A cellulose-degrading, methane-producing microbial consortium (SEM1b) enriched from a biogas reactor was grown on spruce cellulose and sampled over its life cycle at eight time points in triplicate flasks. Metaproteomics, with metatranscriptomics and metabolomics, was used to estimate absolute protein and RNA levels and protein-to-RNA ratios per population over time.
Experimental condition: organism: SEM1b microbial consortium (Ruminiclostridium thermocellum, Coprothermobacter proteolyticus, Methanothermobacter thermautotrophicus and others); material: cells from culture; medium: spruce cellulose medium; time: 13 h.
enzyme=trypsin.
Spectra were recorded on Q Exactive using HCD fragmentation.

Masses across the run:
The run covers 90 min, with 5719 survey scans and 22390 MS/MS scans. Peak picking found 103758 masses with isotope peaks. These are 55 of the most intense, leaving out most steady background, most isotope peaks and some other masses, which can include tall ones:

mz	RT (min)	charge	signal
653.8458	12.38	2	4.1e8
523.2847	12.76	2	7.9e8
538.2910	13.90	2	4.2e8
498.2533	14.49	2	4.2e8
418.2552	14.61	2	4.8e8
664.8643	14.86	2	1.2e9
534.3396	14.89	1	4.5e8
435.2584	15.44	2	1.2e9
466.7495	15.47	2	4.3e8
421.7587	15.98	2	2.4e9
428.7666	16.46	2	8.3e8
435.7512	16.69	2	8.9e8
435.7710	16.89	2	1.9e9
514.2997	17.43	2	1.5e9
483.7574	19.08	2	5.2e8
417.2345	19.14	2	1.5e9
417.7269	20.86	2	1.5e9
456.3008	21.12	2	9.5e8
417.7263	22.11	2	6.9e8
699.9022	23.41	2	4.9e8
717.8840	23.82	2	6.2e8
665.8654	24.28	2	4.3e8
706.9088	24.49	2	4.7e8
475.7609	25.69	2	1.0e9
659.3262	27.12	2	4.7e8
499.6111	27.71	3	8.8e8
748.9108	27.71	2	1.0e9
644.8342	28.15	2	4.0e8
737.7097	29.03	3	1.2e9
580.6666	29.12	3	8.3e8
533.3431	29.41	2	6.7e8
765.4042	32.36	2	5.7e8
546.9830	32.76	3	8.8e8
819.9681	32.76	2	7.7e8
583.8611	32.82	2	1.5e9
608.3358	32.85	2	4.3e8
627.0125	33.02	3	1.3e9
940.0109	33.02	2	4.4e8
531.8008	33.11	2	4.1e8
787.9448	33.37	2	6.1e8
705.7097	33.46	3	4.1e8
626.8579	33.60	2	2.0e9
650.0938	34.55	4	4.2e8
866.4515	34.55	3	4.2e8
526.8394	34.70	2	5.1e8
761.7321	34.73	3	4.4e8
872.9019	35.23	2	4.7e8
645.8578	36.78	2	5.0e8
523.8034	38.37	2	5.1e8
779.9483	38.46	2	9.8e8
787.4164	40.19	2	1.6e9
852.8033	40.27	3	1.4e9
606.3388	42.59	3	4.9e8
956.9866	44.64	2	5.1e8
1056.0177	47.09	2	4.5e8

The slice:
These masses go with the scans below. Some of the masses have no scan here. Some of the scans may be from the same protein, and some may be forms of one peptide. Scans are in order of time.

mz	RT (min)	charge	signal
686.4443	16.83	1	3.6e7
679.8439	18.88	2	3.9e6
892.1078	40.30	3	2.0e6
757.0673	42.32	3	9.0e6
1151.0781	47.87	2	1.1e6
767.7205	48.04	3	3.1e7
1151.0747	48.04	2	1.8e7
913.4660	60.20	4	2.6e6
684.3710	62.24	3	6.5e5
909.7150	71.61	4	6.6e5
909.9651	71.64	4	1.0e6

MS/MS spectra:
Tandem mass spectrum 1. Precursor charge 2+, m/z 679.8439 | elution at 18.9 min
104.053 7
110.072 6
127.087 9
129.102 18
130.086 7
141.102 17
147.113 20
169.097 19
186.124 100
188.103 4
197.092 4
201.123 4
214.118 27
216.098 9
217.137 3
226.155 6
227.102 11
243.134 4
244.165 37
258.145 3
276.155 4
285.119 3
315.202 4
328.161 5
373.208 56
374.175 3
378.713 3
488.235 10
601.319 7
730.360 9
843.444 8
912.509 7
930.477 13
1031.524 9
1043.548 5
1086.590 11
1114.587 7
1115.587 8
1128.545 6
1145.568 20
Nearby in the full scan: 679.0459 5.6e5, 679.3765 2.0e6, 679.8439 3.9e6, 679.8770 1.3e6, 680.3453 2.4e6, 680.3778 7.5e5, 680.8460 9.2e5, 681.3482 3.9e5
Proposed peptide: NVNTSLELDPEK, probability 0.99
Peak identities:
104.053 7 none
110.072 6 none
127.087 9 none
129.102 18 y1-H2O
130.086 7 y1-NH3
141.102 17 none
147.113 20 y1
169.097 19 none
186.124 100 a2
188.103 4 NT-CO internal
197.092 4 b2-NH3
201.123 4 SL internal
214.118 27 b2
216.098 9 NT internal
217.137 3 none
226.155 6 none
227.102 11 PE internal
243.134 4 LE internal
244.165 37 none
258.145 3 y2-H2O
276.155 4 y2
285.119 3 none
315.202 4 none
328.161 5 b3
373.208 56 y3
374.175 3 none
378.713 3 none
488.235 10 y4
601.319 7 y5
730.360 9 y6
843.444 8 y7
912.509 7 none
930.477 13 y8
1031.524 9 y9
1043.548 5 none
1086.590 11 none
1114.587 7 none
1115.587 8 none
1128.545 6 y10-NH3
1145.568 20 y10

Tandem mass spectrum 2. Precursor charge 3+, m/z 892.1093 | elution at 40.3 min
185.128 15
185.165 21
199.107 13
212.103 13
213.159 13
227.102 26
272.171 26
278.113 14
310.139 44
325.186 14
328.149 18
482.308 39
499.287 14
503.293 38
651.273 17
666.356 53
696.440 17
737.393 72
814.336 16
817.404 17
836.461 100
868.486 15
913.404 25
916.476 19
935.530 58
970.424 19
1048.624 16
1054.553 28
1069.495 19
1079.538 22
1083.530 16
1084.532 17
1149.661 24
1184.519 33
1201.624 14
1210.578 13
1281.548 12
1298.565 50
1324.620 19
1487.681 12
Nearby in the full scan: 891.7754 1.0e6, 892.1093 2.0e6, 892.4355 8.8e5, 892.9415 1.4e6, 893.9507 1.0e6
Proposed peptide: ESRYDYVGVDNPETLVVAYGTVAR via the M+1 peak, probability 0.98
Peak identities:
185.128 15 none
185.165 21 LV-CO internal
199.107 13 PE-CO internal
212.103 13 NP internal
213.159 13 LV internal
227.102 26 PE internal
272.171 26 none
278.113 14 none
310.139 44 PET-H2O internal
325.186 14 none
328.149 18 PET internal
482.308 39 none
499.287 14 none
503.293 38 y5
651.273 17 b5
666.356 53 y6
696.440 17 none
737.393 72 y7
814.336 16 b6
817.404 17 none
836.461 100 y8
868.486 15 none
913.404 25 b7
916.476 19 none
935.530 58 y9
970.424 19 b8
1048.624 16 y10
1054.553 28 none
1069.495 19 b9
1079.538 22 none
1083.530 16 none
1084.532 17 none
1149.661 24 y11
1184.519 33 b10
1201.624 14 none
1210.578 13 none
1281.548 12 b11-NH3
1298.565 50 b11
1324.620 19 none
1487.681 12 none

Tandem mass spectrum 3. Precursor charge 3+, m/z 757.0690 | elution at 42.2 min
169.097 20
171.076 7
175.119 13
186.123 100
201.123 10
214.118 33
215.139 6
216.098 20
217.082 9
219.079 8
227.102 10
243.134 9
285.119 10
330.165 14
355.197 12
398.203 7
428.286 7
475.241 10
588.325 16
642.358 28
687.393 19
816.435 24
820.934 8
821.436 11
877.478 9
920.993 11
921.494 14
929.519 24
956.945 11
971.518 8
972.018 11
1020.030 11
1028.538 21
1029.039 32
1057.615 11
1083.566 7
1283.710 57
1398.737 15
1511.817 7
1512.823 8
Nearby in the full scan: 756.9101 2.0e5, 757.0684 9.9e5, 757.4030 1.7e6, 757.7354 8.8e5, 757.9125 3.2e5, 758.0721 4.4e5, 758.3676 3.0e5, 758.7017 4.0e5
Relative to scan 1, the neutral mass is about 910.51 Da heavier. Recurring here: scan 1's b2. Moved by the same mass: scan 1's y1 to 1057.62 (y8 here), y3 to 1283.71 (y10 here), y4 to 1398.74 (y11 here), y5 to 1511.82 (y12 here).
Proposed peptide: NVNTSLELDPEKLEVINWR, probability 0.99
Peak identities:
169.097 20 none
171.076 7 none
175.119 13 y1
186.123 100 a2
201.123 10 SL internal
214.118 33 b2
215.139 6 LE-CO internal
216.098 20 NT internal
217.082 9 none
219.079 8 none
227.102 10 PE internal
243.134 9 LE internal
285.119 10 none
330.165 14 SLE internal
355.197 12 PEK internal
398.203 7 none
428.286 7 none
475.241 10 y3
588.325 16 y4
642.358 28 y10^2
687.393 19 y5
816.435 24 y6
820.934 8 y13^2
821.436 11 y13^2 iso1
877.478 9 y14^2
920.993 11 y15^2
921.494 14 y15^2 iso1
929.519 24 y7
956.945 11 none
971.518 8 y16^2
972.018 11 y16^2 iso1
1020.030 11 y17-NH3^2
1028.538 21 y17^2
1029.039 32 y17^2 iso1
1057.615 11 y8
1083.566 7 none
1283.710 57 y10
1398.737 15 y11
1511.817 7 y12
1512.823 8 y12 iso1

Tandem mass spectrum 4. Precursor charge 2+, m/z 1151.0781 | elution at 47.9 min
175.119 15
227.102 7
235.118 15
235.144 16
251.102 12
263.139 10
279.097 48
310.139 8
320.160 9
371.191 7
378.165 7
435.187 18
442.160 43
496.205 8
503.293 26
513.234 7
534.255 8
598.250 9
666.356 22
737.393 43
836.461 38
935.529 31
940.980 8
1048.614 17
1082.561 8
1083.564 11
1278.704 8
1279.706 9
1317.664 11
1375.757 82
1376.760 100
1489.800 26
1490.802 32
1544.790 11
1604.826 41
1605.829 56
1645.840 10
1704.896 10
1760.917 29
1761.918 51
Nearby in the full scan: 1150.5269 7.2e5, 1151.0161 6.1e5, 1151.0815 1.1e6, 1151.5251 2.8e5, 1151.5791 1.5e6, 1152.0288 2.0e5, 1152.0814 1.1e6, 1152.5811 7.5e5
Proposed peptide: YDYVGVDNPETLVVAYGTVAR, probability 0.99
Peak identities:
175.119 15 y1
227.102 7 PE internal
235.118 15 none
235.144 16 YV-CO internal
251.102 12 a2
263.139 10 YV internal
279.097 48 b2
310.139 8 none
320.160 9 YVG internal
371.191 7 VGVD internal
378.165 7 DYV internal
435.187 18 DYVG internal
442.160 43 b3
496.205 8 none
503.293 26 y5
513.234 7 none
534.255 8 none
598.250 9 b5
666.356 22 y6
737.393 43 y7
836.461 38 y8
935.529 31 y9
940.980 8 none
1048.614 17 y10
1082.561 8 none
1083.564 11 none
1278.704 8 y12
1279.706 9 y12 iso1
1317.664 11 none
1375.757 82 y13
1376.760 100 y13 iso1
1489.800 26 y14
1490.802 32 y14 iso1
1544.790 11 none
1604.826 41 y15
1605.829 56 y15 iso1
1645.840 10 none
1704.896 10 none
1760.917 29 y17
1761.918 51 y17 iso1

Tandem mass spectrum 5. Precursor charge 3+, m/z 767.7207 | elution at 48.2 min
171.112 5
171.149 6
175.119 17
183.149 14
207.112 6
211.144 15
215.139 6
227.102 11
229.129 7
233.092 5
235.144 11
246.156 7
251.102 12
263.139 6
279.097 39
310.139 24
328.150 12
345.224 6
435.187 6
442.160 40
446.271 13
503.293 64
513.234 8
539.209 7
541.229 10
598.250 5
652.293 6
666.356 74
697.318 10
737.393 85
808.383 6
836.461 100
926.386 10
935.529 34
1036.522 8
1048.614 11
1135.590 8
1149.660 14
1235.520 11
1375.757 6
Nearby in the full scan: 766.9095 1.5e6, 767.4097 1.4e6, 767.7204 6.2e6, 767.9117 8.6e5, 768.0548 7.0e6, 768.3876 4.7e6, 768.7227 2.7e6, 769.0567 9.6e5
The same neutral mass as scan 4, in a different charge state and at about the same time. Recurring here: that scan's y1, y5, y6, y7, y8, y9, y10 and y13.
Proposed peptide: YDYVGVDNPETLVVAYGTVAR, probability 0.99
Peak identities:
171.112 5 VA internal
171.149 6 none
175.119 17 y1
183.149 14 none
207.112 6 none
211.144 15 none
215.139 6 TL internal
227.102 11 PE internal
229.129 7 y2-NH3
233.092 5 none
235.144 11 YV-CO internal
246.156 7 y2
251.102 12 a2
263.139 6 YV internal
279.097 39 b2
310.139 24 PET-H2O internal
328.150 12 PET internal
345.224 6 y3
435.187 6 DYVG internal
442.160 40 b3
446.271 13 y4
503.293 64 y5
513.234 8 a4
539.209 7 none
541.229 10 b4
598.250 5 b5
652.293 6 none
666.356 74 y6
697.318 10 b6
737.393 85 y7
808.383 6 none
836.461 100 y8
926.386 10 b8
935.529 34 y9
1036.522 8 none
1048.614 11 y10
1135.590 8 none
1149.660 14 y11
1235.520 11 b11-H2O
1375.757 6 y13

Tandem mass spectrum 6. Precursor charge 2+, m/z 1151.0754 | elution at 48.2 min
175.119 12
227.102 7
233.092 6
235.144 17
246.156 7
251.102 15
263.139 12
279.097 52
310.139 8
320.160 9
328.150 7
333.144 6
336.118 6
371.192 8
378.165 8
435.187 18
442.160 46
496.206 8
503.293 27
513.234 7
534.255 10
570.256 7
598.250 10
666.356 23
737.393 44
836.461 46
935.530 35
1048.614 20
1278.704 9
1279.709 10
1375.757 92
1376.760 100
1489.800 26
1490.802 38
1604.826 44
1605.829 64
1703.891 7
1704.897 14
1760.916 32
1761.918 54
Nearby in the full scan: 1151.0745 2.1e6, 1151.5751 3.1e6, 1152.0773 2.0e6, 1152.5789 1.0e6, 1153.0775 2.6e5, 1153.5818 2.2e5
Same neutral mass as scan 5, in a different charge state and at about the same time. Shared peaks include that scan's y2, y5, y6, y7, y8, y9, y10 and y13.
Proposed peptide: YDYVGVDNPETLVVAYGTVAR, probability 0.99
Peak identities:
175.119 12 y1
227.102 7 PE internal
233.092 6 none
235.144 17 YV-CO internal
246.156 7 y2
251.102 15 a2
263.139 12 YV internal
279.097 52 b2
310.139 8 PET-H2O internal
320.160 9 YVG internal
328.150 7 PET internal
333.144 6 none
336.118 6 none
371.192 8 VGVD internal
378.165 8 DYV internal
435.187 18 DYVG internal
442.160 46 b3
496.206 8 none
503.293 27 y5
513.234 7 none
534.255 10 none
570.256 7 a5
598.250 10 b5
666.356 23 y6
737.393 44 y7
836.461 46 y8
935.530 35 y9
1048.614 20 y10
1278.704 9 y12
1279.709 10 y12 iso1
1375.757 92 y13
1376.760 100 y13 iso1
1489.800 26 y14
1490.802 38 y14 iso1
1604.826 44 y15
1605.829 64 y15 iso1
1703.891 7 y16
1704.897 14 y16 iso1
1760.916 32 y17
1761.918 54 y17 iso1

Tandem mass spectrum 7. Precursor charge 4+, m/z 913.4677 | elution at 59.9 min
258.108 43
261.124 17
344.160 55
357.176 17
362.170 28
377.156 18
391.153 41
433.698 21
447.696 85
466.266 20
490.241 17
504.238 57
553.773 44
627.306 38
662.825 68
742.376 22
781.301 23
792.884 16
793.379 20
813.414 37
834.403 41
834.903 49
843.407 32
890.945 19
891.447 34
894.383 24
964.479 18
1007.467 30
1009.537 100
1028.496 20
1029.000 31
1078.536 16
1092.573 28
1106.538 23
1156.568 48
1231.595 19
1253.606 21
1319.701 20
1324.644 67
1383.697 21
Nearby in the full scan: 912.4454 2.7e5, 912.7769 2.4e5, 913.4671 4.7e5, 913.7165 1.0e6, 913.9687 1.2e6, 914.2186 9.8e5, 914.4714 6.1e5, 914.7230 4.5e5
Proposed peptide: GGGHGDYHLIVFAPYTIQEVINIM(+15.99)PVAFETAFK, probability 0.90
Peak identities:
258.108 43 QE internal
261.124 17 PY internal
344.160 55 PYT-H2O internal
357.176 17 QEV internal
362.170 28 PYT internal
377.156 18 none
391.153 41 b8^2
433.698 21 none
447.696 85 b9^2
466.266 20 y4
490.241 17 none
504.238 57 b10^2
553.773 44 b11^2
627.306 38 b12^2
662.825 68 b13^2
742.376 22 y6
781.301 23 b8
792.884 16 b15^2
793.379 20 b15^2 iso1
813.414 37 y7
834.403 41 b16-H2O^2
834.903 49 b16-H2O^2 iso1
843.407 32 b16^2
890.945 19 b17-H2O^2
891.447 34 b17-H2O^2 iso1
894.383 24 b9
964.479 18 none
1007.467 30 b10
1009.537 100 y9
1028.496 20 b19^2
1029.000 31 b19^2 iso1
1078.536 16 a11
1092.573 28 y10-CH4SO
1106.538 23 b11
1156.568 48 y10
1231.595 19 none
1253.606 21 b12
1319.701 20 y12-CH4SO
1324.644 67 b13
1383.697 21 y12

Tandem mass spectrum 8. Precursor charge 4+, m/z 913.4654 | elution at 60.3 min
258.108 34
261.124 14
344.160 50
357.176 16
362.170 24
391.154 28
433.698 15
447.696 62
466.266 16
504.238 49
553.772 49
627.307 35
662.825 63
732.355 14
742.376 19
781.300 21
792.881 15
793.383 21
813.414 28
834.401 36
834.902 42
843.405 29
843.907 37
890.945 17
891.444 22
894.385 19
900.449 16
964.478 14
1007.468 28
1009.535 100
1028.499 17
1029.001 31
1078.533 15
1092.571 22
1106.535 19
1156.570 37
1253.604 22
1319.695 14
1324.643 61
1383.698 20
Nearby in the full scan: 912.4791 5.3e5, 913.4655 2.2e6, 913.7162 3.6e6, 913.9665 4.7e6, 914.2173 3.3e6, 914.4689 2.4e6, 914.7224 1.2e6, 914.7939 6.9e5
The same precursor as scan 7 and at about the same time. Recurring here: scan 7's b16^2, b19^2, y4, y6, y7, y9, y10 and y12.
Proposed peptide: GGGHGDYHLIVFAPYTIQEVINIM(+15.99)PVAFETAFK, probability 0.90
Peak identities:
258.108 34 QE internal
261.124 14 PY internal
344.160 50 PYT-H2O internal
357.176 16 QEV internal
362.170 24 PYT internal
391.154 28 b8^2
433.698 15 none
447.696 62 b9^2
466.266 16 y4
504.238 49 b10^2
553.772 49 b11^2
627.307 35 b12^2
662.825 63 b13^2
732.355 14 PYTIQE internal
742.376 19 y6
781.300 21 b8
792.881 15 b15^2
793.383 21 b15^2 iso1
813.414 28 y7
834.401 36 b16-H2O^2
834.902 42 b16-H2O^2 iso1
843.405 29 b16^2
843.907 37 b16^2 iso1
890.945 17 b17-H2O^2
891.444 22 b17-H2O^2 iso1
894.385 19 b9
900.449 16 none
964.478 14 none
1007.468 28 b10
1009.535 100 y9
1028.499 17 b19^2
1029.001 31 b19^2 iso1
1078.533 15 none
1092.571 22 y10-CH4SO
1106.535 19 b11
1156.570 37 y10
1253.604 22 b12
1319.695 14 y12-CH4SO
1324.643 61 b13
1383.698 20 y12

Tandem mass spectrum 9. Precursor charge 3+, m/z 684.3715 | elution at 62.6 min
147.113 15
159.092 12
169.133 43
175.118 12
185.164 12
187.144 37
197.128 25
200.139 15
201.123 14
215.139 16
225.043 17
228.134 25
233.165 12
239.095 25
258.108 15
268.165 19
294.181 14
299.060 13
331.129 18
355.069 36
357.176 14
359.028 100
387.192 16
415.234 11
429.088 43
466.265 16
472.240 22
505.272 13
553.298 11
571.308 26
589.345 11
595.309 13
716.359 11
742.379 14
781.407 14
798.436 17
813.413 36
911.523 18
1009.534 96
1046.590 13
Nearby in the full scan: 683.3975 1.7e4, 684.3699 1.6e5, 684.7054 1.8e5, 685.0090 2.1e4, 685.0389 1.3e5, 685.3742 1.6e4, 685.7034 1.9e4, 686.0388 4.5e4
Compared with scan 8, the neutral mass is about 1599.74 Da lighter. The peaks in common include that scan's y4, y6, y7 and y9.
Proposed peptide: TIQEVINIMPVAFETAFK, probability 0.99
Peak identities:
147.113 15 y1
159.092 12 none
169.133 43 none
175.118 12 none
185.164 12 none
187.144 37 a2
197.128 25 b2-H2O
200.139 15 IN-CO internal
201.123 14 none
215.139 16 b2
225.043 17 none
228.134 25 IN internal
233.165 12 none
239.095 25 none
258.108 15 QE internal
268.165 19 PVA internal
294.181 14 y2
299.060 13 none
331.129 18 none
355.069 36 none
357.176 14 QEV internal
359.028 100 none
387.192 16 none
415.234 11 PVAF internal
429.088 43 none
466.265 16 y4
472.240 22 b4
505.272 13 y9^2
553.298 11 b5-H2O
571.308 26 b5
589.345 11 none
595.309 13 y5
716.359 11 none
742.379 14 y6
781.407 14 b7-NH3
798.436 17 b7
813.413 36 y7
911.523 18 b8
1009.534 96 y9
1046.590 13 none

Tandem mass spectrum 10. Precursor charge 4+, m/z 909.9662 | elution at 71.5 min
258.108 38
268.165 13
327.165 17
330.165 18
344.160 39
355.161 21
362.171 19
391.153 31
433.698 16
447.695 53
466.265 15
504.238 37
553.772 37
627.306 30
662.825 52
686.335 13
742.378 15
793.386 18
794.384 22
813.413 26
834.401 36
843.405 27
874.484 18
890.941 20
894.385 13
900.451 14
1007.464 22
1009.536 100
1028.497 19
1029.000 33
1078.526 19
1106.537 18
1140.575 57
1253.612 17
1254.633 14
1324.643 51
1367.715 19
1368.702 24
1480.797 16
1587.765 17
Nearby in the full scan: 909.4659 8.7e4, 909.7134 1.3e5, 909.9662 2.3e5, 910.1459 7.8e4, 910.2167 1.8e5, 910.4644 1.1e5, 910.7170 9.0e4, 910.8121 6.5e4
Proposed peptide: GGGHGDYHLIVFAPYTIQEVINIMPVAFETAFK via the M+2 peak, probability 0.65; else GGGHGDYHLIVFAPYTIQ(+0.98)EVINIMPVAFETAFK via the M+1 peak, probability 0.20
Peak identities (first sequence):
258.108 38 QE internal
268.165 13 PVA internal
327.165 17 none
330.165 18 none
344.160 39 PYT-H2O internal
355.161 21 none
362.171 19 PYT internal
391.153 31 b8^2
433.698 16 none
447.695 53 b9^2
466.265 15 y4
504.238 37 b10^2
553.772 37 b11^2
627.306 30 b12^2
662.825 52 b13^2
686.335 13 none
742.378 15 y6
793.386 18 none
794.384 22 none
813.413 26 y7
834.401 36 b16-H2O^2
843.405 27 b16^2
874.484 18 none
890.941 20 b17-H2O^2
894.385 13 b9
900.451 14 none
1007.464 22 b10
1009.536 100 y9
1028.497 19 b19^2
1029.000 33 b19^2 iso1
1078.526 19 none
1106.537 18 b11
1140.575 57 y10
1253.612 17 b12
1254.633 14 none
1324.643 51 b13
1367.715 19 y12
1368.702 24 none
1480.797 16 y13
1587.765 17 none

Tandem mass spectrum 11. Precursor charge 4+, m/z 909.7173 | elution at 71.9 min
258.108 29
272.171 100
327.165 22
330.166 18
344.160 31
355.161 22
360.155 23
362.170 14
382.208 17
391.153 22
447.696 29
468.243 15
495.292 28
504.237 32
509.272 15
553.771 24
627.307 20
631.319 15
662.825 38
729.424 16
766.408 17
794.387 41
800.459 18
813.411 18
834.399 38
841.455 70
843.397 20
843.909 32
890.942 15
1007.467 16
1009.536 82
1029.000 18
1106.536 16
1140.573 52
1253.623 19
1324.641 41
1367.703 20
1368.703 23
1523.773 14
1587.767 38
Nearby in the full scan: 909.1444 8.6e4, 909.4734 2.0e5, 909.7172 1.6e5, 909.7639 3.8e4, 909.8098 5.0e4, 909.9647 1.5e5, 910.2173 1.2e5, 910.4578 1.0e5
Proposed peptide: GGGHGDYHLIVFAPYTIQEVINIMPVAFETAFK via the M+1 peak, probability 0.85; else GGGHGDYHLIVFAPYTIQ(+0.98)EVINIMPVAFETAFK, probability 0.05
Peak identities (first sequence):
258.108 29 QE internal
272.171 100 none
327.165 22 none
330.166 18 none
344.160 31 PYT-H2O internal
355.161 22 none
360.155 23 none
362.170 14 PYT internal
382.208 17 none
391.153 22 b8^2
447.696 29 b9^2
468.243 15 none
495.292 28 none
504.237 32 b10^2
509.272 15 none
553.771 24 b11^2
627.307 20 b12^2
631.319 15 none
662.825 38 b13^2
729.424 16 none
766.408 17 none
794.387 41 none
800.459 18 none
813.411 18 y7
834.399 38 b16-H2O^2
841.455 70 none
843.397 20 none
843.909 32 none
890.942 15 b17-H2O^2
1007.467 16 b10
1009.536 82 y9
1029.000 18 none
1106.536 16 b11
1140.573 52 y10
1253.623 19 none
1324.641 41 b13
1367.703 20 y12
1368.703 23 y12 iso1
1523.773 14 none
1587.767 38 none

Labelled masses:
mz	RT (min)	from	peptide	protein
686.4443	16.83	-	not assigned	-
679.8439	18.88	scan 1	NVNTSLELDPEK	Ketoisovalerate oxidoreductase subunit VorB (VOR) (2-oxoisovalerate oxidoreductase beta chain) (2-oxoisovalerate ferredoxinreductase subunit beta) (B5Y8N5)
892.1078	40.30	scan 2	ESRYDYVGVDNPETLVVAYGTVAR via the M+1 peak	Ketoisovalerate oxidoreductase subunit VorB (VOR) (2-oxoisovalerate oxidoreductase beta chain) (2-oxoisovalerate ferredoxinreductase subunit beta) (B5Y8N5)
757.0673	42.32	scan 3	NVNTSLELDPEKLEVINWR	Ketoisovalerate oxidoreductase subunit VorB (VOR) (2-oxoisovalerate oxidoreductase beta chain) (2-oxoisovalerate ferredoxinreductase subunit beta) (B5Y8N5)
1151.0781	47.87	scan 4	YDYVGVDNPETLVVAYGTVAR	Ketoisovalerate oxidoreductase subunit VorB (VOR) (2-oxoisovalerate oxidoreductase beta chain) (2-oxoisovalerate ferredoxinreductase subunit beta) (B5Y8N5)
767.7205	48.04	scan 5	YDYVGVDNPETLVVAYGTVAR	Ketoisovalerate oxidoreductase subunit VorB (VOR) (2-oxoisovalerate oxidoreductase beta chain) (2-oxoisovalerate ferredoxinreductase subunit beta) (B5Y8N5)
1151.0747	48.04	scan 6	YDYVGVDNPETLVVAYGTVAR	Ketoisovalerate oxidoreductase subunit VorB (VOR) (2-oxoisovalerate oxidoreductase beta chain) (2-oxoisovalerate ferredoxinreductase subunit beta) (B5Y8N5)
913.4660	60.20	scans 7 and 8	GGGHGDYHLIVFAPYTIQEVINIM(+15.99)PVAFETAFK	Ketoisovalerate oxidoreductase subunit VorB (VOR) (2-oxoisovalerate oxidoreductase beta chain) (2-oxoisovalerate ferredoxinreductase subunit beta) (B5Y8N5)
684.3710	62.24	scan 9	TIQEVINIMPVAFETAFK	Ketoisovalerate oxidoreductase subunit VorB (VOR) (2-oxoisovalerate oxidoreductase beta chain) (2-oxoisovalerate ferredoxinreductase subunit beta) (B5Y8N5)
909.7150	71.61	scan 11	GGGHGDYHLIVFAPYTIQEVINIMPVAFETAFK via the M+1 peak	Ketoisovalerate oxidoreductase subunit VorB (VOR) (2-oxoisovalerate oxidoreductase beta chain) (2-oxoisovalerate ferredoxinreductase subunit beta) (B5Y8N5)
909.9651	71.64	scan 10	GGGHGDYHLIVFAPYTIQEVINIMPVAFETAFK via the M+2 peak (uncertain)	Ketoisovalerate oxidoreductase subunit VorB (VOR) (2-oxoisovalerate oxidoreductase beta chain) (2-oxoisovalerate ferredoxinreductase subunit beta) (B5Y8N5)

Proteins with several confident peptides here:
- Scans 1, 2, 3, 4, 5, 6, 7, 8, 9, 10 and 11: 6 peptides of Ketoisovalerate oxidoreductase subunit VorB (VOR) (2-oxoisovalerate oxidoreductase beta chain) (2-oxoisovalerate ferredoxinreductase subunit beta) (COPRO5265_0785, B5Y8N5, Coprothermobacter proteolyticus). These scans cover residues 128-160, 209-227 and 239-262 of its 351 residues.